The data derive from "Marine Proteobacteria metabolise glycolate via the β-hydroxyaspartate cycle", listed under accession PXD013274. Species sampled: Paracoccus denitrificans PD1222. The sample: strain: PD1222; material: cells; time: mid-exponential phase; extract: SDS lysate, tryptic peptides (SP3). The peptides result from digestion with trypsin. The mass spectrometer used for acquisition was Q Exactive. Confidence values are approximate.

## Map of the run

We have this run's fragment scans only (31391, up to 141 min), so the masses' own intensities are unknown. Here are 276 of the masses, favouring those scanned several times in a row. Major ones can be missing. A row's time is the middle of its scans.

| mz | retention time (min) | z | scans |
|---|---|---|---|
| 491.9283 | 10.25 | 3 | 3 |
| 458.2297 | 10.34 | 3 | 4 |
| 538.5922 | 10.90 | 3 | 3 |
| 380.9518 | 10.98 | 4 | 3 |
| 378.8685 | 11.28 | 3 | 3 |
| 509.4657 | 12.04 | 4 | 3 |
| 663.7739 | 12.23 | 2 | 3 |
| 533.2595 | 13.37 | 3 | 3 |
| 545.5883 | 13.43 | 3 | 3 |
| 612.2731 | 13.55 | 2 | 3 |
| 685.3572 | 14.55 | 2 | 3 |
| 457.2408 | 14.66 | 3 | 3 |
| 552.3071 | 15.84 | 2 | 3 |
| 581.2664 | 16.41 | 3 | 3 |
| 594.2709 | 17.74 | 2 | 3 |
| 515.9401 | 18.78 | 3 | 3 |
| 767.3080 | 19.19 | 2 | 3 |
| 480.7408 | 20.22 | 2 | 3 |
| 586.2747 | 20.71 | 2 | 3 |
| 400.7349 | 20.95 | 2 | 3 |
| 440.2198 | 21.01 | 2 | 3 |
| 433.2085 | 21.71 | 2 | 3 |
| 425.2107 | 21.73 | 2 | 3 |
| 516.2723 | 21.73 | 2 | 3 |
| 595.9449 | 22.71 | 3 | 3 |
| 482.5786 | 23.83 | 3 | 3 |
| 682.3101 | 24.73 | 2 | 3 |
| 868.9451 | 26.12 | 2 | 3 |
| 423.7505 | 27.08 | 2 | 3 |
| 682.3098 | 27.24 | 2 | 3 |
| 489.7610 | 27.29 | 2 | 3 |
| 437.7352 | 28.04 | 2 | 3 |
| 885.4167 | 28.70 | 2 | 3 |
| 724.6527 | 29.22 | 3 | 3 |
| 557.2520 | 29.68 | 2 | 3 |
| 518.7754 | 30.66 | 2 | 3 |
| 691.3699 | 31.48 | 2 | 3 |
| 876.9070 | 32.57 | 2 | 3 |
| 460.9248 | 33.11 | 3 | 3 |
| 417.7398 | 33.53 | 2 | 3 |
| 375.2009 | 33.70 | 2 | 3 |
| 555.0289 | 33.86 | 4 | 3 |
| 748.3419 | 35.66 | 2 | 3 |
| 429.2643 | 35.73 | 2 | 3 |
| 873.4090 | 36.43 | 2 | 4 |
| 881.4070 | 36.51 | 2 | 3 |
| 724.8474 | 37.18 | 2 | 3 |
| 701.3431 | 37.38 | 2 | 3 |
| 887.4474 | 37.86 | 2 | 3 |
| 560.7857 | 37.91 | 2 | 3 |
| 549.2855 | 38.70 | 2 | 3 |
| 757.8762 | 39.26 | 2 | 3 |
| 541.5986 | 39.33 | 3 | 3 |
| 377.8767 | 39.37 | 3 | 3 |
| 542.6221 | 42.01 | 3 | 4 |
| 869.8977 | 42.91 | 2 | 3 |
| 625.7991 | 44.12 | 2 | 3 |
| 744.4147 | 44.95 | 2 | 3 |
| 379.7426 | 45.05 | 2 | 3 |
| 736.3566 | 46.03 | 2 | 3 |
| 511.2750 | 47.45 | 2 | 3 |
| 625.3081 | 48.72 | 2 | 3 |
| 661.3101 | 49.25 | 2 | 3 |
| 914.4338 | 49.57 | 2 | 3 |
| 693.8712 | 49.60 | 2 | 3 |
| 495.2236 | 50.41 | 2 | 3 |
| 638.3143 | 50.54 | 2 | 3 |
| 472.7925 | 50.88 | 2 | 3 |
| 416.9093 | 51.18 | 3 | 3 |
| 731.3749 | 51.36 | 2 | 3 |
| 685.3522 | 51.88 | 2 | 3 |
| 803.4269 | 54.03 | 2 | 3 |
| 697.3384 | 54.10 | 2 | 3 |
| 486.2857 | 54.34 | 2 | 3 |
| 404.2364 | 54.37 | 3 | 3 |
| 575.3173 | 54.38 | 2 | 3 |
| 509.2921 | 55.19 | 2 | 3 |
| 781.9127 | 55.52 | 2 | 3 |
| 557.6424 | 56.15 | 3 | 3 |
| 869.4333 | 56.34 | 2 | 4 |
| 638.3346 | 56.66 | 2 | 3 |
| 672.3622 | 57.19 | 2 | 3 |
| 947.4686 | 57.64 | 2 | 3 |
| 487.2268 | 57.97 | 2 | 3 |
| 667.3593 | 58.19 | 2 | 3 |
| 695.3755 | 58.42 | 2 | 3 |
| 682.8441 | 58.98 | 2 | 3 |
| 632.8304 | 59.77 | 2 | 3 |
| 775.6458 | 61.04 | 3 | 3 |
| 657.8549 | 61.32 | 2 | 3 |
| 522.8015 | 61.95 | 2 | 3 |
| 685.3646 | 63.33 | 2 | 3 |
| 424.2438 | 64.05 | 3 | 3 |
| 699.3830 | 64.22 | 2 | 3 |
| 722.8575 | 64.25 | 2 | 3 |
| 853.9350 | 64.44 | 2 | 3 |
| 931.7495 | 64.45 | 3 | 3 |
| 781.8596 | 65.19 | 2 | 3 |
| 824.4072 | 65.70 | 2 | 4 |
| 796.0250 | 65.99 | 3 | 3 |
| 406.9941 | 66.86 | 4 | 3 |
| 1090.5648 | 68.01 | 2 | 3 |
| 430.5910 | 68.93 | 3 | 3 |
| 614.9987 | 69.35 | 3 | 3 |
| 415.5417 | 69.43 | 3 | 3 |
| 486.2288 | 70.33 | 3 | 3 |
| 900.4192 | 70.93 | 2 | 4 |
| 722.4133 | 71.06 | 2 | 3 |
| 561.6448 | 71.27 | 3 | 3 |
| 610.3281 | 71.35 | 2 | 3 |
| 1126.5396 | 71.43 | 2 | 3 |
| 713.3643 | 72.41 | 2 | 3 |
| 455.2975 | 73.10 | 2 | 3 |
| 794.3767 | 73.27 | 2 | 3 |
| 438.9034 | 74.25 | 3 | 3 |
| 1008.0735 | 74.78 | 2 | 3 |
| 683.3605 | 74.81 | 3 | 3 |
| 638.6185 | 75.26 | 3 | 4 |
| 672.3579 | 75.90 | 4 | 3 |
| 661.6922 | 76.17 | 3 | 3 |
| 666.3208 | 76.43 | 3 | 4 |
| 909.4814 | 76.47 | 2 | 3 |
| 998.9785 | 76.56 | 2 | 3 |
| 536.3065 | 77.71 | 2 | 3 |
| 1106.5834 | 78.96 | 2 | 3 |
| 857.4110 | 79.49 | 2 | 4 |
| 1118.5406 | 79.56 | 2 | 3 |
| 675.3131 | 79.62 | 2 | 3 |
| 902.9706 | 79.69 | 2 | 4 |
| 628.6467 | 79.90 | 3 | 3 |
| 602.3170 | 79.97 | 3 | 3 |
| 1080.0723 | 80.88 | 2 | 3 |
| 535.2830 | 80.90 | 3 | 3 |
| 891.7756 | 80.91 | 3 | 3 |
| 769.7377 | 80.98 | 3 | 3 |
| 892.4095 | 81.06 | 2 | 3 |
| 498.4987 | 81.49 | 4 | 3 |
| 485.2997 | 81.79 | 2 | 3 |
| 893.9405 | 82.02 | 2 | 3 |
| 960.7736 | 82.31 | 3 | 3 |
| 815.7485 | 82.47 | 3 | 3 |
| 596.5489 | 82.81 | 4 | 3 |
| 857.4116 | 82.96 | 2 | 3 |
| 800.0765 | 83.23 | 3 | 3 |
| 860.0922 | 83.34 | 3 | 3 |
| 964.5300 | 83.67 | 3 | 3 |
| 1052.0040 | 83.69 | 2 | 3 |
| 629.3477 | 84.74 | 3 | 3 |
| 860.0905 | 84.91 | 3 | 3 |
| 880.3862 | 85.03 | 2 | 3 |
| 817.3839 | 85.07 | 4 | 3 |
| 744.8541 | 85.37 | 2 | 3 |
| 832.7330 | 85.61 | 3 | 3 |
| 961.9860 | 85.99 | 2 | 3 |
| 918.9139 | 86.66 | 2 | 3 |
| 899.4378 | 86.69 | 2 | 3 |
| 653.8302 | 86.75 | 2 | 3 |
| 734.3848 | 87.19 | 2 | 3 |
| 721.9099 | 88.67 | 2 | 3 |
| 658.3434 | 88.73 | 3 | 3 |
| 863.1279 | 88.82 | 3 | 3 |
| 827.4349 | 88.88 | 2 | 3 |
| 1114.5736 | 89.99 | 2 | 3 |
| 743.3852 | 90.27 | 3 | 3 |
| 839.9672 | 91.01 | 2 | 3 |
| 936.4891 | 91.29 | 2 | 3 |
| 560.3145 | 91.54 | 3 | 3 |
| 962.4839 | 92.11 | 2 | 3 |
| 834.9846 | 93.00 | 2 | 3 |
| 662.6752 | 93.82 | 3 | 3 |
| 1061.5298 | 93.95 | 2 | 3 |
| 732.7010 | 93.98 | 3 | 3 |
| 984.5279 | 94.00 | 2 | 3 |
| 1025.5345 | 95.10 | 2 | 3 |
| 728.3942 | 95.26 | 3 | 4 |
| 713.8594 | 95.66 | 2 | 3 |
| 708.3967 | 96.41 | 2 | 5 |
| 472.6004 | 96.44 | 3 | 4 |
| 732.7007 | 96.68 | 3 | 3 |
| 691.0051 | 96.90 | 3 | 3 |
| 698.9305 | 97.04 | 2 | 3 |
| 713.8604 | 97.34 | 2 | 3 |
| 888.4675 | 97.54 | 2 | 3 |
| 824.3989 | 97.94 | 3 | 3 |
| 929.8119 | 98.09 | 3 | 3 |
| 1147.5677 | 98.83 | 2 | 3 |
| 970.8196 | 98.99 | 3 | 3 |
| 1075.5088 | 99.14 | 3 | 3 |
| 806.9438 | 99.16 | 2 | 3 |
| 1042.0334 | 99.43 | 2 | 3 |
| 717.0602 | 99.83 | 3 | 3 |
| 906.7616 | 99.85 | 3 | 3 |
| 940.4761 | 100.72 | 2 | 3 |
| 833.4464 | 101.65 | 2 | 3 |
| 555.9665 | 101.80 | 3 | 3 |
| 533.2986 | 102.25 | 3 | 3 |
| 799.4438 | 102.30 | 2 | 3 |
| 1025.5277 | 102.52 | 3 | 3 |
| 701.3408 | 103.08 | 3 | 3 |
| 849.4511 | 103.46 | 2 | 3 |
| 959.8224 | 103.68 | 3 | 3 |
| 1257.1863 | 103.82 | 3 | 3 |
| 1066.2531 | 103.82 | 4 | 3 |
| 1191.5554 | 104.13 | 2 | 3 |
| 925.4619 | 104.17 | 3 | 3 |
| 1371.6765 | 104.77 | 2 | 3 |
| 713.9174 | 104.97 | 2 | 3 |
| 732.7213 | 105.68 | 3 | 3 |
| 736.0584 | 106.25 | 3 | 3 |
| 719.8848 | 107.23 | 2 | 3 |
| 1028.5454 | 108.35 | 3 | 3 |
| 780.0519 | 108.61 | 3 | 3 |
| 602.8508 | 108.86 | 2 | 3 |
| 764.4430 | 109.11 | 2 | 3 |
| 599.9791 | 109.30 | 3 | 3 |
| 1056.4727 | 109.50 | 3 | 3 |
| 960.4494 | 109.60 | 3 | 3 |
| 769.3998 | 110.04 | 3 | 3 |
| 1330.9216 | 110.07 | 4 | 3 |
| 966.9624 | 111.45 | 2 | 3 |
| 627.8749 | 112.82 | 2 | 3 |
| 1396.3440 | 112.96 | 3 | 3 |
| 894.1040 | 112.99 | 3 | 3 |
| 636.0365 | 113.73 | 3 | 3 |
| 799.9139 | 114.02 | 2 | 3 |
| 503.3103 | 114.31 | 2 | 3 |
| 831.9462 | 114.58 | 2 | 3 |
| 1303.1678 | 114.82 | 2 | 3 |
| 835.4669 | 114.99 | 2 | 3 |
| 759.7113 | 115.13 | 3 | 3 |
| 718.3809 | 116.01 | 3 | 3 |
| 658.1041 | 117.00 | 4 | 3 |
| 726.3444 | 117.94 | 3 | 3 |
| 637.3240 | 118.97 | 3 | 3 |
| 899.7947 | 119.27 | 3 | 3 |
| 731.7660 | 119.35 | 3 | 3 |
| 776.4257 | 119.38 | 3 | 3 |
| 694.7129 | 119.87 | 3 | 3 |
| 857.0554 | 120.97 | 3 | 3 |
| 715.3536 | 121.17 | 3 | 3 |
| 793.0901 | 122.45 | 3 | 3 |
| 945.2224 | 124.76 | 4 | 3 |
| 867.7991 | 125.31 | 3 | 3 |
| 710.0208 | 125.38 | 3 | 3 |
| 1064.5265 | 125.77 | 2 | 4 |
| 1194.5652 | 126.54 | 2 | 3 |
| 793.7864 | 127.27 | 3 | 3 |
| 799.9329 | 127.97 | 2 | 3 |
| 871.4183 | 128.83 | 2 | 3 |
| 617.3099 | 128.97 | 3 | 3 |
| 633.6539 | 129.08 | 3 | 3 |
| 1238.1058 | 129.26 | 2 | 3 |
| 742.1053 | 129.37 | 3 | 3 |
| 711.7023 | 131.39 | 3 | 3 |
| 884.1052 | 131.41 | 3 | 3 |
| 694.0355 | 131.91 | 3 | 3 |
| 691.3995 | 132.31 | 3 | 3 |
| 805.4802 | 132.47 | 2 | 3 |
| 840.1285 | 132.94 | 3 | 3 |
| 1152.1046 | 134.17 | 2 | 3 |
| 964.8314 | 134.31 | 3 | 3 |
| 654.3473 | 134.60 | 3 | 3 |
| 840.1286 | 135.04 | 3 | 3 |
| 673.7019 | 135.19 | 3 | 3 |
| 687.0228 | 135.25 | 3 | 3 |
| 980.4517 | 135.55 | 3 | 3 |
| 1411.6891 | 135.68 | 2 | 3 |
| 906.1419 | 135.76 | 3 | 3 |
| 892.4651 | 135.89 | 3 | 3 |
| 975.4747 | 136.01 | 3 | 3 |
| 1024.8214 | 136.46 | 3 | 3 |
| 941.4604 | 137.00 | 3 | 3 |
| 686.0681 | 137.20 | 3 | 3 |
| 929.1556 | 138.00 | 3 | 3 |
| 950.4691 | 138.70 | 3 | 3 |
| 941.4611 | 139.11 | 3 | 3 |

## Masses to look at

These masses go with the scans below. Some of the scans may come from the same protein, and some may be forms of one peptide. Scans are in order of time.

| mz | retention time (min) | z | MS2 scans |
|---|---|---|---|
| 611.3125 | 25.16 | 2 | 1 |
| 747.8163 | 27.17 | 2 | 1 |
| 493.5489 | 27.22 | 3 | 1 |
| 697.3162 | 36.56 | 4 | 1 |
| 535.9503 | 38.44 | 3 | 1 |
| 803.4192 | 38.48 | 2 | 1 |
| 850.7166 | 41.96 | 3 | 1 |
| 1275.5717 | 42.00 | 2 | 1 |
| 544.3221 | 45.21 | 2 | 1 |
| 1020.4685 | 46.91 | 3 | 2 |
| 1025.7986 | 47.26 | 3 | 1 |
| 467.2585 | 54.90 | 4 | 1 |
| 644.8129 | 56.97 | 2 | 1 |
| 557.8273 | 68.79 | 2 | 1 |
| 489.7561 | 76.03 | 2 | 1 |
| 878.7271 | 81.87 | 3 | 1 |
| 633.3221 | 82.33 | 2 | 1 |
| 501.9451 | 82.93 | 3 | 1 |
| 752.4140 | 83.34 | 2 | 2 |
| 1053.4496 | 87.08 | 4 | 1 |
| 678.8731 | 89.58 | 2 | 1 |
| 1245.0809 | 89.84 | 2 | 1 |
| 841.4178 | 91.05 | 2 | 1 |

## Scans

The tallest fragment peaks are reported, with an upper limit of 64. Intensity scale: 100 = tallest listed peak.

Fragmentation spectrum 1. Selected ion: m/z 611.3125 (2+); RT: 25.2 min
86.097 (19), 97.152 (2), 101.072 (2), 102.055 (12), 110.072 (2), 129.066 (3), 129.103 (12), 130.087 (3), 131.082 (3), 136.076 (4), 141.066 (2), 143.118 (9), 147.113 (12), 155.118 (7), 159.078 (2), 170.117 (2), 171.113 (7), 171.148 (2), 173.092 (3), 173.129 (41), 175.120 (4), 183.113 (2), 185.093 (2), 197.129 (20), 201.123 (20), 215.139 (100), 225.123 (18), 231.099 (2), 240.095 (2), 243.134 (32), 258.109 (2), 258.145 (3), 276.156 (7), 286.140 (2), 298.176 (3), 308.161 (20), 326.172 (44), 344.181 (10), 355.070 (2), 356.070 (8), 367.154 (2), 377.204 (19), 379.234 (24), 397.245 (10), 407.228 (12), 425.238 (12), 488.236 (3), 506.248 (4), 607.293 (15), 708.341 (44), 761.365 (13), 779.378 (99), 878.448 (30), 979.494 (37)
Hits: {"ELTVATTETEK": "99%"}
From: RNA polymerase sigma factor RpoD (rpoD, A1B9E4)
Peaks accounted for: 147.113: y1, 276.156: y2, 377.204: y3, 506.248: y4, 607.293: y5, 708.341: y6, 779.378: y7, 878.448: y8, 979.494: y9, 243.134: b2, 344.181: b3, 129.103: y1-H2O, 130.087: y1-NH3, 258.145: y2-H2O, 488.236: y4-H2O, 761.365: y7-H2O, 225.123: b2-H2O, 326.172: b3-H2O, 425.238: b4-H2O, 102.055: a1, 215.139: a2, 143.118: internal-VA-CO, 171.113: internal-VA, 173.092: internal-AT, 173.129: internal-TV-CO, 183.113: internal-TV-H2O, 201.123: internal-TV, 231.099: internal-TE, 86.097: imm. L/I

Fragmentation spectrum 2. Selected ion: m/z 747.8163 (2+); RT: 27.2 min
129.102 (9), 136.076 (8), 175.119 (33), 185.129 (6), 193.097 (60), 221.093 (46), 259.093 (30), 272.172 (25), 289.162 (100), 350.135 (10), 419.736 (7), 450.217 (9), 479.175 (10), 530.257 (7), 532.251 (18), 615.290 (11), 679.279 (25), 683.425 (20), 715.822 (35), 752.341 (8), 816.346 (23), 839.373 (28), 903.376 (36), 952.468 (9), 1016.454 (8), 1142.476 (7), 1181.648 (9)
Hits: {"GYEELSHM[+15.9949]QDNR": "99%"}
From: RNA polymerase sigma factor RpoD (rpoD, A1B9E4)
Peaks accounted for: 175.119: y1, 289.162: y2, 532.251: y4, 679.279: y5, 903.376: y7, 1016.454: y8, 221.093: b2, 350.135: b3, 479.175: b4, 816.346: b7, 752.341: y6-CH4SO, 839.373: y7-CH4SO, 1142.476: b10-CH4SO, 193.097: a2, 715.822: prec-CH4SO^2, 259.093: internal-EE, 136.076: imm. Y

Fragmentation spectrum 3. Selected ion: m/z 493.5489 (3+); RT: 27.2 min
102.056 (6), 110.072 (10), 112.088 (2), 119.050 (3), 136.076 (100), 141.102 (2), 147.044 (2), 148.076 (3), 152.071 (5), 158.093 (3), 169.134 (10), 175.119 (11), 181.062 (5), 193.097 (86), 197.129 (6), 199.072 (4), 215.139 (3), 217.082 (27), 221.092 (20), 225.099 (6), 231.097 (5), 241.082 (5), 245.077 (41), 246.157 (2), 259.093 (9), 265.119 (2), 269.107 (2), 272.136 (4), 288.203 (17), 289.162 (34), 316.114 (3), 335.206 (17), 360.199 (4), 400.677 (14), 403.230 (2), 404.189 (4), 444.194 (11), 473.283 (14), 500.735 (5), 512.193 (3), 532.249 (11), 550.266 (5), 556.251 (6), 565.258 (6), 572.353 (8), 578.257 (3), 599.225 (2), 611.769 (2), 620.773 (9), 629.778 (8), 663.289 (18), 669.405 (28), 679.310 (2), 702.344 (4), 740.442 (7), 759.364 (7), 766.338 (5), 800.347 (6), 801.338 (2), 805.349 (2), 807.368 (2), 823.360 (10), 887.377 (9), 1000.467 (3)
Against scan 2, the neutral mass is about 15.99 Da lighter. Shared peaks include that scan's b2, y1, y2 and y4. Moved by the same mass: that scan's y5 to 663.289, y7 to 887.377, y8 to 1000.467.
Hits: {"GYEELSHMQDNR": "99%"}
From: RNA polymerase sigma factor RpoD (rpoD, A1B9E4)
Peaks accounted for: 175.119: y1, 289.162: y2, 404.189: y3, 532.249: y4, 663.289: y5, 800.347: y6, 400.677: y6^2, 887.377: y7, 444.194: y7^2, 1000.467: y8, 500.735: y8^2, 565.258: y9^2, 629.778: y10^2, 221.092: b2, 158.093: y1-NH3, 272.136: y2-NH3, 556.251: y9-H2O^2, 620.773: y10-H2O^2, 193.097: a2, 225.099: internal-SH, 231.097: internal-EE-CO, 241.082: internal-EE-H2O, 259.093: internal-EE, 269.107: internal-HM, 512.193: internal-HMQD, 102.056: imm. E, 110.072: imm. H, 112.088: imm. R-NH3, 136.076: imm. Y
Probable co-eluting peptide: DEAPVLNAR/2 at m/z 492.76, with 245.077: b2, 246.157: y2, 316.114: b3, 360.199: y3, 473.283: y4, 572.353: y5, 669.405: y6, 740.442: y7

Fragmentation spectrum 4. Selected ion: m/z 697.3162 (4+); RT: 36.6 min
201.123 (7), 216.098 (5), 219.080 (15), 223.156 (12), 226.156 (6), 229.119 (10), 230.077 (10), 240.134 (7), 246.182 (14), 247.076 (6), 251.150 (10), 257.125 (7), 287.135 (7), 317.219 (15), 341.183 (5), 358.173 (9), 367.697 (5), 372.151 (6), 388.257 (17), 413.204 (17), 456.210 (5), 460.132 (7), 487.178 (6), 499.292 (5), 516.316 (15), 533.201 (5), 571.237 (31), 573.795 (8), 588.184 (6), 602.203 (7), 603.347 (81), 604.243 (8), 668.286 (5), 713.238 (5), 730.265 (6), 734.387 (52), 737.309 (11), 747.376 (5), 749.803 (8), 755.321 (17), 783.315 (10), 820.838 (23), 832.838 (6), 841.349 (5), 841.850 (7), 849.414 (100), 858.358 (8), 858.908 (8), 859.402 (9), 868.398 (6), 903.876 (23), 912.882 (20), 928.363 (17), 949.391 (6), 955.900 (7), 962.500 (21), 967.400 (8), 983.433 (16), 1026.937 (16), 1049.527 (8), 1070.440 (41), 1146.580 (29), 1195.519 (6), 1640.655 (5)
Hits: {"AANDDDQKPDPKDDDPSLDMSQAAVK": "99%"}
From: RNA polymerase sigma factor RpoD (rpoD, A1B9E4)
Peaks accounted for: 246.182: y2, 317.219: y3, 388.257: y4, 516.316: y5, 603.347: y6, 734.387: y7, 367.697: y7^2, 849.414: y8, 962.500: y9, 1049.527: y10, 1146.580: y11, 573.795: y11^2, 858.908: y16^2, 257.125: b3, 372.151: b4, 487.178: b5, 602.203: b6, 730.265: b7, 858.358: b8, 1070.440: b10, 1640.655: b15, 820.838: b15^2, 912.882: b17^2, 1026.937: b19^2, 499.292: y5-NH3, 713.238: b7-NH3, 903.876: b17-H2O^2, 201.123: internal-SL, 216.098: internal-SQ, 219.080: internal-MS, 226.156: internal-KP, 229.119: internal-LD, 230.077: internal-ND, 247.076: internal-DM, 287.135: internal-SQA, 341.183: internal-KPD, 358.173: internal-SQAA, 413.204: internal-DPSL, 456.210: internal-DPKD, 460.132: internal-NDDD, 571.237: internal-PKDDD, 668.286: internal-PDPKDD

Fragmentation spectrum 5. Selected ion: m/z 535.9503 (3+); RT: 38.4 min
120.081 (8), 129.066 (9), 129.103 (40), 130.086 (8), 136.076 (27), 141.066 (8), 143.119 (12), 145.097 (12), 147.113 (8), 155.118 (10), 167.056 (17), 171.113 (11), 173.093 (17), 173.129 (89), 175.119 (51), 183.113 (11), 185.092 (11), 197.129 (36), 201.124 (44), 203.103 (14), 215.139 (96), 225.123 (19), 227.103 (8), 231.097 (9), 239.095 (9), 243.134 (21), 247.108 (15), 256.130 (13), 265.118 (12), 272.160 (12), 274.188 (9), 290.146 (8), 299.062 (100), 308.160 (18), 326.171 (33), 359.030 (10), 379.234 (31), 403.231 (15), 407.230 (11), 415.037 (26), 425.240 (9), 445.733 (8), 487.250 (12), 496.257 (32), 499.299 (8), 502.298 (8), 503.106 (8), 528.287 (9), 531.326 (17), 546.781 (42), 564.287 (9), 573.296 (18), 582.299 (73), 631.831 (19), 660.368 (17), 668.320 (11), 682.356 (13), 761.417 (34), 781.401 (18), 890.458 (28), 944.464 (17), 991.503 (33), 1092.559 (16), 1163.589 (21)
Against scan 1, this peptide measures about 384.22 Da heavier. Recurring here: scan 1's b2. Moved by the same mass: that scan's y1 to 531.326 (y4 here), y2 to 660.368 (y5 here), y3 to 761.417 (y6 here), y4 to 890.458 (y7 here), y5 to 991.503 (y8 here).
Hits: {"ELTVATTETEKLDR": "99%"}
From: RNA polymerase sigma factor RpoD (rpoD, A1B9E4)
Peaks accounted for: 175.119: y1, 290.146: y2, 403.231: y3, 531.326: y4, 660.368: y5, 761.417: y6, 890.458: y7, 445.733: y7^2, 991.503: y8, 496.257: y8^2, 1092.559: y9, 546.781: y9^2, 1163.589: y10, 582.299: y10^2, 631.831: y11^2, 682.356: y12^2, 243.134: b2, 487.250: y8-H2O^2, 573.296: y10-H2O^2, 225.123: b2-H2O, 326.171: b3-H2O, 425.240: b4-H2O, 215.139: a2, 143.119: internal-VA-CO, 145.097: internal-AT-CO, 171.113: internal-VA, 173.093: internal-AT, 173.129: internal-TV-CO, 183.113: internal-TV-H2O, 185.092: internal-TT-H2O, 201.124: internal-TV, 203.103: internal-TT, 231.097: internal-TE, 272.160: internal-TVA

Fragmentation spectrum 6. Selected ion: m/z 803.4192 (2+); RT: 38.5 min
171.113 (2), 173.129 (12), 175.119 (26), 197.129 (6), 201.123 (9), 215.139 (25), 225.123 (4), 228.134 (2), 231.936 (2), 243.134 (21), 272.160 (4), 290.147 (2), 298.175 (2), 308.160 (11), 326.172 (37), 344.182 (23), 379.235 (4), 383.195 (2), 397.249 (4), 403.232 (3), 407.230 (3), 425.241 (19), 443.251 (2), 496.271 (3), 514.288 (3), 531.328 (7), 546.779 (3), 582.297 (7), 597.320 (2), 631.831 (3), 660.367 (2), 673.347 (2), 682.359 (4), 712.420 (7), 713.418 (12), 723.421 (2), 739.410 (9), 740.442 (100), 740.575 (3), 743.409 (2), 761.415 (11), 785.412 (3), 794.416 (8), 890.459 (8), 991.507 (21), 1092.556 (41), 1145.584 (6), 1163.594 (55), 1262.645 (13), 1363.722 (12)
Same neutral mass as scan 5, at another charge and at about the same time. Recurring here: scan 5's y7, y8, y9, y9^2, y10, y10^2, y11^2 and y12^2.
Hits: {"ELTVATTETEKLDR": "99%"}
From: RNA polymerase sigma factor RpoD (rpoD, A1B9E4)
Peaks accounted for: 175.119: y1, 290.147: y2, 403.232: y3, 531.328: y4, 660.367: y5, 761.415: y6, 890.459: y7, 991.507: y8, 1092.556: y9, 546.779: y9^2, 1163.594: y10, 582.297: y10^2, 631.831: y11^2, 1363.722: y12, 682.359: y12^2, 243.134: b2, 344.182: b3, 443.251: b4, 514.288: b5, 743.409: y6-H2O, 1145.584: y10-H2O, 673.347: y12-H2O^2, 225.123: b2-H2O, 326.172: b3-H2O, 425.241: b4-H2O, 496.271: b5-H2O, 597.320: b6-H2O, 215.139: a2, 794.416: prec-H2O^2, 171.113: internal-VA, 173.129: internal-TV-CO, 201.123: internal-TV, 272.160: internal-TVA

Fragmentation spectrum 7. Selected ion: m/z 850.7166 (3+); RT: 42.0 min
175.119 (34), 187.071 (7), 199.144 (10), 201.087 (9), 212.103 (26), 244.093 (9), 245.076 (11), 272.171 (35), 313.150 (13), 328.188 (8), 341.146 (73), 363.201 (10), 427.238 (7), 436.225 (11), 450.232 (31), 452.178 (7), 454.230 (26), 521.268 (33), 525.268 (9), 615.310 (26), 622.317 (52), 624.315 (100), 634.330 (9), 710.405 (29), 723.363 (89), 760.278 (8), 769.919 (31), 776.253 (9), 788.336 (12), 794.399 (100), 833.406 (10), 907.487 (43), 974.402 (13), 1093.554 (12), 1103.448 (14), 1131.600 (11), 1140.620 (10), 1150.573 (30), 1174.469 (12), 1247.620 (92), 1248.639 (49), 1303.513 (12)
Hits: {"VVESDEEADEAEPGGELATTASTSR": "99%"}
From: RNA polymerase sigma factor RpoD (rpoD, A1B9E4)
Peaks accounted for: 175.119: y1, 363.201: y3, 450.232: y4, 521.268: y5, 622.317: y6, 723.363: y7, 794.399: y8, 907.487: y9, 1093.554: y11, 1150.573: y12, 1247.620: y13, 624.315: y13^2, 199.144: b2, 328.188: b3, 788.336: b7, 974.402: b9, 1103.448: b10, 1174.469: b11, 1303.513: b12, 615.310: y13-H2O^2, 187.071: internal-AD, 201.087: internal-EA, 212.103: internal-PGG, 244.093: internal-GGE, 245.076: internal-DE, 341.146: internal-EPGG, 454.230: internal-PGGEL, 525.268: internal-PGGELA

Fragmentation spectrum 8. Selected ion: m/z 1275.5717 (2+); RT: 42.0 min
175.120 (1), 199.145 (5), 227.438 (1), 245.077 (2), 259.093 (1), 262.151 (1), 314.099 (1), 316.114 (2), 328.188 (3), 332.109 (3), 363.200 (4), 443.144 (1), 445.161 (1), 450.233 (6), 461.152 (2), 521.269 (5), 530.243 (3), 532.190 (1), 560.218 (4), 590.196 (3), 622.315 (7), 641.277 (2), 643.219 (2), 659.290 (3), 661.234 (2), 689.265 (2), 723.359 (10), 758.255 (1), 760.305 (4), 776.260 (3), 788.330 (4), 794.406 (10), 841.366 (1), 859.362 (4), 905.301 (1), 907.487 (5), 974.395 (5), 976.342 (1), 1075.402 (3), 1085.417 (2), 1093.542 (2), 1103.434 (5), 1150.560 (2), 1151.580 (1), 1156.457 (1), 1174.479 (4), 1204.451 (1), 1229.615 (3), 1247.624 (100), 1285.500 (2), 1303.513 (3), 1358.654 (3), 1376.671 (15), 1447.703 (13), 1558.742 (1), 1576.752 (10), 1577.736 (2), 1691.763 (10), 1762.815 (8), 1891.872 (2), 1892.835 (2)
The same neutral mass as scan 7, at another charge and at about the same time. Shared peaks include that scan's y5, y6, y7, y8, y9, y11, y12 and y13.
Hits: {"VVESDEEADEAEPGGELATTASTSR": "99%"}
From: RNA polymerase sigma factor RpoD (rpoD, A1B9E4)
Peaks accounted for: 175.120: y1, 262.151: y2, 363.200: y3, 450.233: y4, 521.269: y5, 622.315: y6, 723.359: y7, 794.406: y8, 907.487: y9, 1093.542: y11, 1150.560: y12, 1247.624: y13, 1376.671: y14, 1447.703: y15, 1576.752: y16, 1691.763: y17, 1762.815: y18, 1891.872: y19, 199.145: b2, 328.188: b3, 530.243: b5, 659.290: b6, 788.330: b7, 859.362: b8, 974.395: b9, 1103.434: b10, 1174.479: b11, 1303.513: b12, 1229.615: y13-H2O, 1358.654: y14-H2O, 1558.742: y16-H2O, 641.277: b6-H2O, 841.366: b8-H2O, 1085.417: b10-H2O, 1156.457: b11-H2O, 1285.500: b12-H2O, 245.077: internal-DE, 259.093: internal-EE, 314.099: internal-ESD-H2O, 316.114: internal-EAD, 332.109: internal-ESD, 445.161: internal-DEEA, 461.152: internal-ESDE

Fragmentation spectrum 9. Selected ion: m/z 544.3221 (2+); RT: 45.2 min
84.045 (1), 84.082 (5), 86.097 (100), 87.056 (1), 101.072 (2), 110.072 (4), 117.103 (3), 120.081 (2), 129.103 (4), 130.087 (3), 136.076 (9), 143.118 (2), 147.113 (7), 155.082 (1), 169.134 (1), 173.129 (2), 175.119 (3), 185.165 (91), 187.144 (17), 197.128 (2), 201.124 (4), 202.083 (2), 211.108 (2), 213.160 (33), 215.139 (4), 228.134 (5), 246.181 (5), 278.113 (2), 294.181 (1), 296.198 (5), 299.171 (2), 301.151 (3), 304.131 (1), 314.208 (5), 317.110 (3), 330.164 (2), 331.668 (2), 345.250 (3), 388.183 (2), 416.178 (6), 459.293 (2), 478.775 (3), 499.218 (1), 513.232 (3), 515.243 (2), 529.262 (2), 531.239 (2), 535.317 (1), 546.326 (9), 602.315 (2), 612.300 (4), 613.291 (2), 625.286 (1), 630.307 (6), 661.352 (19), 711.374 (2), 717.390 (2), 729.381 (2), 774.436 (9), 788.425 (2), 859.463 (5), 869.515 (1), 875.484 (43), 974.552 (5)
Hits: {"IVTIDSNVVK": "99%"}
From: RNA polymerase sigma factor RpoD (rpoD, A1B9E4)
Peaks accounted for: 147.113: y1, 246.181: y2, 345.250: y3, 459.293: y4, 546.326: y5, 661.352: y6, 774.436: y7, 875.484: y8, 974.552: y9, 213.160: b2, 314.208: b3, 129.103: y1-H2O, 130.087: y1-NH3, 478.775: y9-H2O^2, 296.198: b3-H2O, 185.165: a2, 535.317: prec-H2O^2, 173.129: internal-VT-CO, 187.144: internal-TI-CO, 197.128: internal-TI-H2O, 201.124: internal-VT, 202.083: internal-SN, 215.139: internal-TI, 301.151: internal-SNV, 317.110: internal-DSN, 330.164: internal-TID, 416.178: internal-DSNV, 84.082: imm. K-NH3, 86.097: imm. L/I, 87.056: imm. N

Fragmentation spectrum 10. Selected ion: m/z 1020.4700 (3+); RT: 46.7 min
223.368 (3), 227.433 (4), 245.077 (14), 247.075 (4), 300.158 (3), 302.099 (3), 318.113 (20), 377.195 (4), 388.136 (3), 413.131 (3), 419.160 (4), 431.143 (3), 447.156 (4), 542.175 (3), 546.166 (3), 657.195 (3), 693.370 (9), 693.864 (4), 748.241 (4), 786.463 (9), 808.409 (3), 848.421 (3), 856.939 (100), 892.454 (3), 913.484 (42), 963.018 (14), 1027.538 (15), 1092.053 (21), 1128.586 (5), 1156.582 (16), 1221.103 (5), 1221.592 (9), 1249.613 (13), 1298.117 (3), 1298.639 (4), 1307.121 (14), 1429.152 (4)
Hits: {"AMDEDGEEEEVLPTETRPAANTAGAAGTAR": "90%"}
From: RNA polymerase sigma factor RpoD (rpoD, A1B9E4)
Peaks accounted for: 1128.586: y13, 693.370: y15^2, 808.409: y17^2, 856.939: y18^2, 913.484: y19^2, 963.018: y20^2, 1027.538: y21^2, 1092.053: y22^2, 1156.582: y23^2, 1221.103: y24^2, 1249.613: y25^2, 1307.121: y26^2, 1429.152: y28^2, 318.113: b3, 447.156: b4, 748.241: b7, 848.421: y18-NH3^2, 1298.117: y26-H2O^2, 419.160: a4, 245.077: internal-DE, 247.075: internal-MD, 302.099: internal-EDG, 388.136: internal-EEE, 431.143: internal-EDGE

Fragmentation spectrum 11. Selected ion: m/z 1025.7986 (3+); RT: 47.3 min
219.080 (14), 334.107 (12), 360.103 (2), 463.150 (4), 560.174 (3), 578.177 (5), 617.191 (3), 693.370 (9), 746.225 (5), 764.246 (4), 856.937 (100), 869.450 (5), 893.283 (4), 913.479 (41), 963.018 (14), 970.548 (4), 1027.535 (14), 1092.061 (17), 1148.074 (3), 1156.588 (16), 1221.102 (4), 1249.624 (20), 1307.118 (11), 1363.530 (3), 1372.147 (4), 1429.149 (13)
Against scan 10, this peptide measures about 15.99 Da heavier. Shared peaks include that scan's y20^2, y21^2, y22^2, y23^2, y24^2, y25^2, y26^2 and y28^2. Moved by the same mass: scan 10's b3 to 334.107, b4 to 463.150.
Hits: {"AM[+15.9949]DEDGEEEEVLPTETRPAANTAGAAGTAR": "90%"}
From: RNA polymerase sigma factor RpoD (rpoD, A1B9E4)
Peaks accounted for: 693.370: y15^2, 856.937: y18^2, 913.479: y19^2, 963.018: y20^2, 1027.535: y21^2, 1092.061: y22^2, 1156.588: y23^2, 1221.102: y24^2, 1249.624: y25^2, 1307.118: y26^2, 1429.149: y28^2, 219.080: b2, 334.107: b3, 463.150: b4, 578.177: b5, 764.246: b7, 893.283: b8, 1363.530: b12, 1148.074: y23-NH3^2, 560.174: b5-H2O, 617.191: b6-H2O, 746.225: b7-H2O, 360.103: internal-DED

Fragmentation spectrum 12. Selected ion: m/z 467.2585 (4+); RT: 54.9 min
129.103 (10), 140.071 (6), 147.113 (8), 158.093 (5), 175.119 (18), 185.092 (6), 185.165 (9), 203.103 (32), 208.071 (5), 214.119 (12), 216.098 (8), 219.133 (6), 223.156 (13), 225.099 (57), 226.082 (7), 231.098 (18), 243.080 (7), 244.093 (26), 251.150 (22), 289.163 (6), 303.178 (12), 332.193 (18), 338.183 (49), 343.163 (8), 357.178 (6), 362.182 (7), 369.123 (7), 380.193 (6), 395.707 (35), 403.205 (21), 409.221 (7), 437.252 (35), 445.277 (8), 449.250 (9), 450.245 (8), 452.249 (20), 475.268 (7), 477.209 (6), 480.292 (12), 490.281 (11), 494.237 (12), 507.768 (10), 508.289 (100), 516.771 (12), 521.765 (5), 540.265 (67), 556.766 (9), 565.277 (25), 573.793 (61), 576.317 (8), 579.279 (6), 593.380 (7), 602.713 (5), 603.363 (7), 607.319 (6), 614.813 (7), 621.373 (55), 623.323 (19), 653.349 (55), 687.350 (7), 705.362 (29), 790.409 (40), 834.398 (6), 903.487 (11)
Hits: {"SHIVALVNELHLHNNR": "99%"}
From: RNA polymerase sigma factor RpoD (rpoD, A1B9E4)
Peaks accounted for: 175.119: y1, 289.163: y2, 403.205: y3, 540.265: y4, 653.349: y5, 790.409: y6, 395.707: y6^2, 903.487: y7, 452.249: y7^2, 516.771: y8^2, 573.793: y9^2, 623.323: y10^2, 225.099: b2, 338.183: b3, 437.252: b4, 508.289: b5, 621.373: b6, 158.093: y1-NH3, 507.768: y8-H2O^2, 565.277: y9-NH3^2, 614.813: y10-NH3^2, 490.281: b5-H2O, 603.363: b6-H2O, 480.292: a5, 593.380: a6, 214.119: internal-VN, 216.098: internal-NE-CO, 223.156: internal-HI-CO, 226.082: internal-NE-H2O, 244.093: internal-NE, 251.150: internal-HI, 343.163: internal-VNE, 357.178: internal-NEL, 362.182: internal-ELH-H2O, 380.193: internal-ELH, 494.237: internal-NELH

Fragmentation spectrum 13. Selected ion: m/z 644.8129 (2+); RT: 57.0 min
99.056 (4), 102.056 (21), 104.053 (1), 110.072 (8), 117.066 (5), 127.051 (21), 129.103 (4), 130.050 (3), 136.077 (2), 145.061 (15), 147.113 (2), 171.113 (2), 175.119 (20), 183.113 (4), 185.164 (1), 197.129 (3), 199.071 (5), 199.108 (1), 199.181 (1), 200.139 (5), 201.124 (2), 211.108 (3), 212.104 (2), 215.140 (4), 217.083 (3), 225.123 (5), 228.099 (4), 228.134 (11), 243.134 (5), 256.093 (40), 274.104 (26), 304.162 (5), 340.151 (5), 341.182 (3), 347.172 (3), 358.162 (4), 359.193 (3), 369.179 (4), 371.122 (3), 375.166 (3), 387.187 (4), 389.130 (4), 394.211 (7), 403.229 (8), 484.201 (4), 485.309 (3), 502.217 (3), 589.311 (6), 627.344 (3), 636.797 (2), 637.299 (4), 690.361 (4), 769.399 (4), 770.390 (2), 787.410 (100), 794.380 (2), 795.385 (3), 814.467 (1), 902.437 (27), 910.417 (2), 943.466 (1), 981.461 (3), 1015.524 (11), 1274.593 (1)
Hits: {"GSELDPTWVER": "99%"}
From: RNA polymerase sigma factor RpoD (rpoD, A1B9E4)
Peaks accounted for: 175.119: y1, 304.162: y2, 403.229: y3, 589.311: y4, 690.361: y5, 787.410: y6, 394.211: y6^2, 902.437: y7, 1015.524: y8, 145.061: b2, 274.104: b3, 387.187: b4, 502.217: b5, 769.399: y6-H2O, 770.390: y6-NH3, 127.051: b2-H2O, 256.093: b3-H2O, 369.179: b4-H2O, 484.201: b5-H2O, 117.066: a2, 359.193: a4, 171.113: internal-PT-CO, 199.071: internal-SE-H2O, 199.108: internal-PT, 215.140: internal-EL-CO, 217.083: internal-SE, 225.123: internal-EL-H2O, 243.134: internal-EL, 340.151: internal-ELD-H2O, 358.162: internal-ELD, 102.056: imm. E

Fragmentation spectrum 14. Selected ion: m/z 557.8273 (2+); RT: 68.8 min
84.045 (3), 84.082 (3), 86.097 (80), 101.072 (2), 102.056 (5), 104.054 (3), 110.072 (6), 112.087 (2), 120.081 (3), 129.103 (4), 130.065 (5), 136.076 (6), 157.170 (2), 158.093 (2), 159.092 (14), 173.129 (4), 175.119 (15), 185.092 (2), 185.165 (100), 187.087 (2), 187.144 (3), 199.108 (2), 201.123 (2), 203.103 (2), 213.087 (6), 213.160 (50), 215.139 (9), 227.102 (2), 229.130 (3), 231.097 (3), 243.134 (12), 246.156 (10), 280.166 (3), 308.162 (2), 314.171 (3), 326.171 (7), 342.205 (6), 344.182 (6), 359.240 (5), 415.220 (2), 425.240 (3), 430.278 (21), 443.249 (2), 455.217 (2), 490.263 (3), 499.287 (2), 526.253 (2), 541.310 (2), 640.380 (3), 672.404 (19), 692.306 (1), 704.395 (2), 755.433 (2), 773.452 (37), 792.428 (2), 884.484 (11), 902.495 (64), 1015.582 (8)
Hits: {"VLETLEAIAR": "99%"}
From: RNA polymerase sigma factor RpoD (rpoD, A1B9E4)
Peaks accounted for: 175.119: y1, 246.156: y2, 359.240: y3, 430.278: y4, 280.166: y5^2, 672.404: y6, 773.452: y7, 902.495: y8, 1015.582: y9, 213.160: b2, 342.205: b3, 443.249: b4, 158.093: y1-NH3, 229.130: y2-NH3, 541.310: y5-H2O, 884.484: y8-H2O, 499.287: y9-H2O^2, 425.240: b4-H2O, 185.165: a2, 187.144: internal-TL-CO, 203.103: internal-ET-CO, 213.087: internal-ET-H2O, 215.139: internal-TL, 231.097: internal-ET, 243.134: internal-LE, 314.171: internal-LEA, 326.171: internal-LET-H2O, 344.182: internal-LET, 415.220: internal-TLEA, 84.045: imm. E-H2O, 86.097: imm. L/I, 102.056: imm. E, 112.087: imm. R-NH3

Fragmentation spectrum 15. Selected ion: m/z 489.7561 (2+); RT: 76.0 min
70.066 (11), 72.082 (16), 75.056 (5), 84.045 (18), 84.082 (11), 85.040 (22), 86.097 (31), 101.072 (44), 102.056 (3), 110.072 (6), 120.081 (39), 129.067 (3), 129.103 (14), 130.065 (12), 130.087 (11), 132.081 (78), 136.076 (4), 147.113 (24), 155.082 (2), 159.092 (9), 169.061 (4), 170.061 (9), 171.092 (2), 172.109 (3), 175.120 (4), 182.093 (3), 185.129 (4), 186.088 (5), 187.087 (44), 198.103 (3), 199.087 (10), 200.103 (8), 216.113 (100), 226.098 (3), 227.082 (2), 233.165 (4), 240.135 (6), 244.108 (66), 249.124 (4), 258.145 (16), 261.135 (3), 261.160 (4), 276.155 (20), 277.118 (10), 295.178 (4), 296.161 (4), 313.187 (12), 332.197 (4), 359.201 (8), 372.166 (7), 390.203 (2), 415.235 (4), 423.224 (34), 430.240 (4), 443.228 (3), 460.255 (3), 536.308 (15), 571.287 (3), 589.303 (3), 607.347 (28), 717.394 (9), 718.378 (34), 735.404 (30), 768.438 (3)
Hits: {"GWQALFEK": "99%"}
From: RNA polymerase sigma factor RpoD (rpoD, A1B9E4)
Peaks accounted for: 147.113: y1, 276.155: y2, 423.224: y3, 536.308: y4, 607.347: y5, 735.404: y6, 244.108: b2, 372.166: b3, 129.103: y1-H2O, 130.087: y1-NH3, 258.145: y2-H2O, 717.394: y6-H2O, 718.378: y6-NH3, 359.201: y6-H2O^2, 226.098: b2-H2O, 216.113: a2, 172.109: internal-QA-CO, 185.129: internal-AL, 200.103: internal-QA, 233.165: internal-LF-CO, 249.124: internal-FE-CO, 261.160: internal-LF, 277.118: internal-FE, 313.187: internal-QAL, 332.197: internal-ALF, 390.203: internal-LFE, 460.255: internal-QALF, 84.045: imm. E-H2O, 84.082: imm. K-NH3, 86.097: imm. L/I, 101.072: imm. Q, 102.056: imm. E, 120.081: imm. F, 159.092: imm. W

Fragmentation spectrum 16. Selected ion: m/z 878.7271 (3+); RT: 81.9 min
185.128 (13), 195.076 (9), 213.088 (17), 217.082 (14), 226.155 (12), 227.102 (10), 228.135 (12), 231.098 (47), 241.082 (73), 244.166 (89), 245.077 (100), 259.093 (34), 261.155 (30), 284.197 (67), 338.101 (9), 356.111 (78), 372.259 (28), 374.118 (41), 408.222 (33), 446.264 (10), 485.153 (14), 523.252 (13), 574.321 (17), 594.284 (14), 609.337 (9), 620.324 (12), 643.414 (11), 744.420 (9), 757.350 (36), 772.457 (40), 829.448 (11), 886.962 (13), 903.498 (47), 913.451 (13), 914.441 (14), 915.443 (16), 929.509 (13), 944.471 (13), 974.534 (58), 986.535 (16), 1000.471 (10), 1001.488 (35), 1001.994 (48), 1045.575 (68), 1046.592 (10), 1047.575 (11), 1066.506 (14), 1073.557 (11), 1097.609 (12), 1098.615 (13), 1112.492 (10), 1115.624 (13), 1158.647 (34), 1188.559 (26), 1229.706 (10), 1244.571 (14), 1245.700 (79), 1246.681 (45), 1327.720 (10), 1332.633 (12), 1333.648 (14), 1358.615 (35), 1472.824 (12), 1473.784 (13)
Hits: {"EEDEEDDDGQNLSLAAMEASLKPK": "99%"}
From: RNA polymerase sigma factor RpoD (rpoD, A1B9E4)
Peaks accounted for: 244.166: y2, 372.259: y3, 643.414: y6, 772.457: y7, 903.498: y8, 974.534: y9, 1045.575: y10, 1158.647: y11, 1245.700: y12, 1472.824: y14, 829.448: y16^2, 886.962: y17^2, 944.471: y18^2, 1001.994: y19^2, 1066.506: y20^2, 1188.559: y22^2, 259.093: b2, 374.118: b3, 226.155: y2-H2O, 1244.571: y23-NH3^2, 241.082: b2-H2O, 356.111: b3-H2O, 485.153: b4-H2O, 231.098: a2, 185.128: internal-LA, 217.082: internal-ED-CO, 228.135: internal-NL, 245.077: internal-ED
Probable co-eluting peptide: IGILNDQSGVYADFGGK/2 at m/z 877.44, with 261.155: y3, 284.197: b3, 408.222: y4, 523.252: y5, 594.284: y6, 757.350: y7, 1000.471: y10

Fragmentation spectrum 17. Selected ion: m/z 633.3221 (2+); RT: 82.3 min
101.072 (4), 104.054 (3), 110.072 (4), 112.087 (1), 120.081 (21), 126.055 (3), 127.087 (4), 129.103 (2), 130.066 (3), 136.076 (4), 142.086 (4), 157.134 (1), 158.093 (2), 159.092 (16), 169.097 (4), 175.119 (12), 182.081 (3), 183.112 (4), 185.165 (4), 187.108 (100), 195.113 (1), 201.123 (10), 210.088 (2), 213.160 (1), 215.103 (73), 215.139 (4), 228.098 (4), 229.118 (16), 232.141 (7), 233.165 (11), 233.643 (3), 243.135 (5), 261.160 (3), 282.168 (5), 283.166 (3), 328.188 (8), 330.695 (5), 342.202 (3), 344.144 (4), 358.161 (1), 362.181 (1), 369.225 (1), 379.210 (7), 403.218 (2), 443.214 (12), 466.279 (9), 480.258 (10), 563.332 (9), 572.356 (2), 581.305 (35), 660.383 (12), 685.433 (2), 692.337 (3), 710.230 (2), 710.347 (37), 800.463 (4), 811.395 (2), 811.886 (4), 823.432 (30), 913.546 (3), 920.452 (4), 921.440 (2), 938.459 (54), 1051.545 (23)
Hits: {"DVIDLETTFGR": "99%"}
From: RNA polymerase sigma factor RpoD (rpoD, A1B9E4)
Peaks accounted for: 175.119: y1, 232.141: y2, 379.210: y3, 480.258: y4, 581.305: y5, 710.347: y6, 823.432: y7, 938.459: y8, 1051.545: y9, 215.103: b2, 328.188: b3, 443.214: b4, 158.093: y1-NH3, 362.181: y3-NH3, 692.337: y6-H2O, 403.218: y7-H2O^2, 920.452: y8-H2O, 921.440: y8-NH3, 187.108: a2, 185.165: internal-VI-CO, 201.123: internal-ID-CO, 213.160: internal-VI, 215.139: internal-LE-CO, 229.118: internal-ID, 243.135: internal-LE, 342.202: internal-IDL, 358.161: internal-DLE, 112.087: imm. R-NH3, 120.081: imm. F
Probable co-eluting peptide: GSTVAFDGDVTWPPPPPR/3 at m/z 632.65, with 369.225: y3, 466.279: y4, 563.332: y5, 660.383: y6

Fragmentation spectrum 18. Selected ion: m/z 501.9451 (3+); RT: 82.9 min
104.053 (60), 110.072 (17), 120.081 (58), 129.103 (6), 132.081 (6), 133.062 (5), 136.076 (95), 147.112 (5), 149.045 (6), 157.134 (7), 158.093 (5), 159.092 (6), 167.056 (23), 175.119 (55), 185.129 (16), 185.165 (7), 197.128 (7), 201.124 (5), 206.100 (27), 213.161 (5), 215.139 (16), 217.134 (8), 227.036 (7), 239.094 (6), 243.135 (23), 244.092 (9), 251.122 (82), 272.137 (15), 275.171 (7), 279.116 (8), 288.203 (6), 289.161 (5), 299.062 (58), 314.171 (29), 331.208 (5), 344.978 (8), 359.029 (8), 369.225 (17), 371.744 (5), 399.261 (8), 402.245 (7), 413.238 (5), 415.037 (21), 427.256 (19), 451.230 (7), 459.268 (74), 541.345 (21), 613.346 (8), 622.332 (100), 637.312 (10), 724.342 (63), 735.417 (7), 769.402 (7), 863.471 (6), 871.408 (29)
Hits: {"IEALVDQIYGINR": "50%", "IEALVDQLYGINR": "50%"}
The I/L forms fit the peaks equally well.
From: RNA polymerase sigma factor RpoD (rpoD, A1B9E4)
Peaks accounted for (first sequence): 175.119: y1, 289.161: y2, 402.245: y3, 459.268: y4, 622.332: y5, 735.417: y6, 863.471: y7, 243.135: b2, 314.171: b3, 427.256: b4, 158.093: y1-NH3, 272.137: y2-NH3, 215.139: a2, 399.261: a4, 157.134: internal-AL-CO, 185.129: internal-AL, 185.165: internal-LV-CO, 213.161: internal-LV, 244.092: internal-DQ, 413.238: internal-EALV, 136.076: imm. Y
Probable co-eluting peptide: MFSWFER/2 at m/z 501.73, with 279.116: b2, 451.230: y3, 637.312: y4, 724.342: y5, 871.408: y6

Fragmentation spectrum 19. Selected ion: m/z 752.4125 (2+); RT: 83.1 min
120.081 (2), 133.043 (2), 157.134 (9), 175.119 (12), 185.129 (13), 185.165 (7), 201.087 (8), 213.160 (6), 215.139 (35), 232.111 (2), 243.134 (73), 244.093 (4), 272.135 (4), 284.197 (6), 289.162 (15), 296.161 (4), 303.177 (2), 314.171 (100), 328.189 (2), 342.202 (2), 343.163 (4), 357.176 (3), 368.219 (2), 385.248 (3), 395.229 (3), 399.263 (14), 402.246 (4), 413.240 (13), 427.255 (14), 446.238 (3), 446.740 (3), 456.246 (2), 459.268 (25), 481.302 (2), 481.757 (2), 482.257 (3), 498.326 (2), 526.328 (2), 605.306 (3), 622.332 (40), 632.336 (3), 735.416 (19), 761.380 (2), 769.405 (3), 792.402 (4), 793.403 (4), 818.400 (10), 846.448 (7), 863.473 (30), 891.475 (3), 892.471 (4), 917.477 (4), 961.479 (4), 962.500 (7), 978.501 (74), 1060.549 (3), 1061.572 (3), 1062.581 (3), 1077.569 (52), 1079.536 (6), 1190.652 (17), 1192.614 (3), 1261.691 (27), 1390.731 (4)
Hits: {"IEALVDQIYGINR": "50%", "IEALVDQLYGINR": "50%"}
The I/L forms fit the peaks equally well.
From: RNA polymerase sigma factor RpoD (rpoD, A1B9E4)
Peaks accounted for (first sequence): 175.119: y1, 289.162: y2, 402.246: y3, 459.268: y4, 622.332: y5, 735.416: y6, 863.473: y7, 978.501: y8, 1077.569: y9, 1190.652: y10, 1261.691: y11, 1390.731: y12, 243.134: b2, 314.171: b3, 427.255: b4, 526.328: b5, 769.405: b7, 272.135: y2-NH3, 605.306: y5-NH3, 846.448: y7-NH3, 961.479: y8-NH3, 1060.549: y9-NH3, 296.161: b3-H2O, 215.139: a2, 399.263: a4, 498.326: a5, 157.134: internal-AL-CO, 185.129: internal-AL, 185.165: internal-LV-CO, 201.087: internal-EA, 213.160: internal-LV, 244.093: internal-DQ, 284.197: internal-ALV, 328.189: internal-LVD, 343.163: internal-VDQ, 357.176: internal-DQI, 413.240: internal-EALV, 456.246: internal-LVDQ
Probable co-eluting peptide: AAAAHEAGLVAVIC[+57.0215]VGETEVQR/3 at m/z 751.06, with 303.177: y2, 632.336: y5, 761.380: y6, 792.402: b9, 818.400: y7, 962.500: b11, 1061.572: b12

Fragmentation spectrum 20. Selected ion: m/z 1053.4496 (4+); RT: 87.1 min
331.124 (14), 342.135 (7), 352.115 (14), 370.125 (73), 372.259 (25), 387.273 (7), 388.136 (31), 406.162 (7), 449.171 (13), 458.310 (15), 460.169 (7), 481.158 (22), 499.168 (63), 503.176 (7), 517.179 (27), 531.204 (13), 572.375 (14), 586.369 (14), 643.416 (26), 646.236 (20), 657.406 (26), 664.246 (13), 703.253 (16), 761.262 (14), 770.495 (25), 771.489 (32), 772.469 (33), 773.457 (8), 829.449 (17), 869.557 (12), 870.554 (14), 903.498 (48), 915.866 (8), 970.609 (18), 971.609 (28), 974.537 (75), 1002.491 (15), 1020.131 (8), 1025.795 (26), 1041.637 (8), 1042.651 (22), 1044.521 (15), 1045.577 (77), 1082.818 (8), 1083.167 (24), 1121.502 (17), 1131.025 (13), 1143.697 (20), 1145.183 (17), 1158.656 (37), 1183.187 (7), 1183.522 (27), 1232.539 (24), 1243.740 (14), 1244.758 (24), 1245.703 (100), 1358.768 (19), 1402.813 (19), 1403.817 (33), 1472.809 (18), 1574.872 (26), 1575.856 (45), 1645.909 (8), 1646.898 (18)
Against scan 16, this peptide measures about 1576.61 Da heavier. Recurring here: that scan's y7, y8, y9, y10, y11, y12, y14 and y16^2.
Hits: {"EEEEFDADGNPMGREEDEEDDDGQNLSLAAMEASLKPK": "90%"}
From: RNA polymerase sigma factor RpoD (rpoD, A1B9E4)
Peaks accounted for: 372.259: y3, 572.375: y5, 643.416: y6, 772.469: y7, 903.498: y8, 974.537: y9, 1045.577: y10, 1158.656: y11, 1245.703: y12, 1358.768: y13, 1472.809: y14, 829.449: y16^2, 1131.025: y21^2, 1025.795: y28^3, 1082.818: y30^3, 1183.187: y33^3, 388.136: b3, 517.179: b4, 664.246: b5, 370.125: b3-H2O, 499.168: b4-H2O, 646.236: b5-H2O, 761.262: b6-H2O, 406.162: internal-EEF, 449.171: internal-FDAD, 1183.522: y33^3+i
Probable co-eluting peptide: TNDEAGDGTTTATVLAQAIVR/2 at m/z 1052.53, with 331.124: b3, 387.273: y3, 458.310: y4, 460.169: b4, 531.204: b5, 586.369: y5, 657.406: y6, 703.253: b7, 869.557: y8, 970.609: y9, 1041.637: y10, 1243.740: y12

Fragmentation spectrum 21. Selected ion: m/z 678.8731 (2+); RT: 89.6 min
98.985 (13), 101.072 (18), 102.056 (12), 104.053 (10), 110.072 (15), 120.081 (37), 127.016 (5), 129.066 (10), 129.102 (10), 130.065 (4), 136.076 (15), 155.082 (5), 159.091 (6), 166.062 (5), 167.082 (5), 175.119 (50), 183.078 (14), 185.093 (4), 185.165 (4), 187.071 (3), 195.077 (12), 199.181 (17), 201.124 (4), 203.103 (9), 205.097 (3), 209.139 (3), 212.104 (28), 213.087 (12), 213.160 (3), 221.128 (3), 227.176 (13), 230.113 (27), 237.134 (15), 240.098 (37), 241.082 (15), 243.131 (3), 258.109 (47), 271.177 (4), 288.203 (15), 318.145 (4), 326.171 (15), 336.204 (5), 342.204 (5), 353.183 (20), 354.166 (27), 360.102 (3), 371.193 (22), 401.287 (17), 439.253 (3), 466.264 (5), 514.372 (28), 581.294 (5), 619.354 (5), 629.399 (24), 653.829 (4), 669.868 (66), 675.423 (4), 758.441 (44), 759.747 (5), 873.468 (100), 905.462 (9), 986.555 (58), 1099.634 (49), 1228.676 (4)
Hits: {"QELLDEDILLR": "99%"}
From: RNA polymerase sigma factor RpoD (rpoD, A1B9E4)
Peaks accounted for: 175.119: y1, 288.203: y2, 401.287: y3, 514.372: y4, 629.399: y5, 758.441: y6, 873.468: y7, 986.555: y8, 1099.634: y9, 1228.676: y10, 258.109: b2, 371.193: b3, 271.177: y2-NH3, 240.098: b2-H2O, 241.082: b2-NH3, 353.183: b3-H2O, 354.166: b3-NH3, 466.264: b4-H2O, 581.294: b5-H2O, 101.072: a1, 230.113: a2, 669.868: prec-H2O^2, 199.181: internal-LL-CO, 227.176: internal-LL, 342.204: internal-LLD, 360.102: internal-DED, 102.056: imm. E

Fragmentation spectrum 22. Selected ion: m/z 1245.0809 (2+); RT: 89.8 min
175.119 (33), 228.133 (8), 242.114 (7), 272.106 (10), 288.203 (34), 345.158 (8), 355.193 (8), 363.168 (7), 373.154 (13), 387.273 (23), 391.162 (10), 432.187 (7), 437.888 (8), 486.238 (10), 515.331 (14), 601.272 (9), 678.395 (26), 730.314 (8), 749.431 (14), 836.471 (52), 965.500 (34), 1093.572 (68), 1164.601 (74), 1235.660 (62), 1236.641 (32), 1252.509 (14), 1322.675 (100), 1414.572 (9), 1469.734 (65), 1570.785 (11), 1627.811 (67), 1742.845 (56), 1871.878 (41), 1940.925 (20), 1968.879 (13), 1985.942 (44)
Hits: {"MSATLNEDGTFSAAQESAYQVLR": "99%"}
From: RNA polymerase sigma factor RpoD (rpoD, A1B9E4)
Peaks accounted for: 175.119: y1, 288.203: y2, 387.273: y3, 515.331: y4, 678.395: y5, 749.431: y6, 836.471: y7, 965.500: y8, 1093.572: y9, 1164.601: y10, 1235.660: y11, 1322.675: y12, 1469.734: y13, 1570.785: y14, 1627.811: y15, 1742.845: y16, 1871.878: y17, 1985.942: y18, 391.162: b4, 1968.879: y18-NH3, 272.106: b3-H2O, 373.154: b4-H2O, 486.238: b5-H2O, 601.272: b6-NH3, 730.314: b7-NH3, 363.168: a4, 228.133: internal-LN

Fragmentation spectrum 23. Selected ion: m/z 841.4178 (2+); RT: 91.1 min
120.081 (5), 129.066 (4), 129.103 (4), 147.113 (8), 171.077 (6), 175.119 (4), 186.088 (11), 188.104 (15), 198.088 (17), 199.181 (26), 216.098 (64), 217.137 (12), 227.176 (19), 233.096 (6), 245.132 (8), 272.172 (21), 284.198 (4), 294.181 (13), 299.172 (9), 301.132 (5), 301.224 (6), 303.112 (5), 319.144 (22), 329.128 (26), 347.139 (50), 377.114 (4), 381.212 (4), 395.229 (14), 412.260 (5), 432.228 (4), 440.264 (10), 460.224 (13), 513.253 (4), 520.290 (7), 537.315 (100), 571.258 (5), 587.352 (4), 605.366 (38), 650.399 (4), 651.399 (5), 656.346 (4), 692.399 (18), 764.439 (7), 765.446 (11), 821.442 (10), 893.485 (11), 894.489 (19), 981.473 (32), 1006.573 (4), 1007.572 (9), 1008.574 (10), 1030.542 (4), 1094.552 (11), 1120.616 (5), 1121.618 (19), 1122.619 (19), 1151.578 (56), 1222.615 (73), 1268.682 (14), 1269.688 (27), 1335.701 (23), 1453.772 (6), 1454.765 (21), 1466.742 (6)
Hits: {"NTMIAGLC[+57.0215]ESPLTFK": "99%"}
From: RNA polymerase sigma factor RpoD (rpoD, A1B9E4)
Peaks accounted for: 147.113: y1, 294.181: y2, 395.229: y3, 605.366: y5, 692.399: y6, 821.442: y7, 981.473: y8, 1094.552: y9, 1151.578: y10, 1222.615: y11, 1335.701: y12, 1466.742: y13, 216.098: b2, 347.139: b3, 460.224: b4, 129.103: y1-H2O, 587.352: y5-H2O, 198.088: b2-H2O, 329.128: b3-H2O, 513.253: b5-H2O, 571.258: b6-NH3, 188.104: a2, 319.144: a3, 432.228: a4, 129.066: internal-AG, 217.137: internal-MI-CO, 233.096: internal-TM, 245.132: internal-MI, 377.114: internal-C[+57.0215]ES, 120.081: imm. F
Probable co-eluting peptide: LLGQFNLENIPPAPR/2 at m/z 839.97, with 175.119: y1, 227.176: b2, 272.172: y2, 284.198: b3, 440.264: y4, 537.315: y5, 650.399: y6, 764.439: y7, 893.485: y8, 1006.573: y9, 1120.616: y10

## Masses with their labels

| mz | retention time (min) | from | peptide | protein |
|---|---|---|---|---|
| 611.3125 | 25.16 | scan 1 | ELTVATTETEK | rpoD |
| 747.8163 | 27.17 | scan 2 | GYEELSHM[+15.9949]QDNR | rpoD |
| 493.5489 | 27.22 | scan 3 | GYEELSHMQDNR | rpoD |
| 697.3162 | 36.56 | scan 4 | AANDDDQKPDPKDDDPSLDMSQAAVK | rpoD |
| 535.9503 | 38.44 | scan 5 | ELTVATTETEKLDR | rpoD |
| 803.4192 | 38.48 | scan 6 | ELTVATTETEKLDR | rpoD |
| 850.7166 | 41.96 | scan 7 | VVESDEEADEAEPGGELATTASTSR | rpoD |
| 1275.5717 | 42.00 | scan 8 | VVESDEEADEAEPGGELATTASTSR | rpoD |
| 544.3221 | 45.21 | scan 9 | IVTIDSNVVK | rpoD |
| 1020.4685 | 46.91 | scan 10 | AMDEDGEEEEVLPTETRPAANTAGAAGTAR | rpoD |
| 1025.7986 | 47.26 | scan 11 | AM[+15.9949]DEDGEEEEVLPTETRPAANTAGAAGTAR | rpoD |
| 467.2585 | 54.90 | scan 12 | SHIVALVNELHLHNNR | rpoD |
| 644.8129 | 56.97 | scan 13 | GSELDPTWVER | rpoD |
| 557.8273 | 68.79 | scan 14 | VLETLEAIAR | rpoD |
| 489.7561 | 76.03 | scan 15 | GWQALFEK | rpoD |
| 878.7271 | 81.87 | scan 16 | EEDEEDDDGQNLSLAAMEASLKPK | rpoD |
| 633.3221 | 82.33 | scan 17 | DVIDLETTFGR | rpoD |
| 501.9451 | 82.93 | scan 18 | IEALVDQIYGINR (I or L uncertain) | rpoD |
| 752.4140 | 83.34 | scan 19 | IEALVDQIYGINR (I or L uncertain) | rpoD |
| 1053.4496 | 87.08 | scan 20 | EEEEFDADGNPMGREEDEEDDDGQNLSLAAMEASLKPK | rpoD |
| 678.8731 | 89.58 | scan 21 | QELLDEDILLR | rpoD |
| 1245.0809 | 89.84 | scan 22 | MSATLNEDGTFSAAQESAYQVLR | rpoD |
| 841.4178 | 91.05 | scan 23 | NTMIAGLC[+57.0215]ESPLTFK | rpoD |

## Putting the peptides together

- Scans 1, 2, 3, 4, 5, 6, 7, 8, 9, 10, 11, 12, 13, 14, 15, 16, 17, 18, 19, 20, 21, 22 and 23: 18 peptides of RNA polymerase sigma factor RpoD (rpoD, A1B9E4). These scans cover residues 2-27, 72-110, 145-159, 166-329, 331-340, 358-368 and 376-383 of its 664 residues.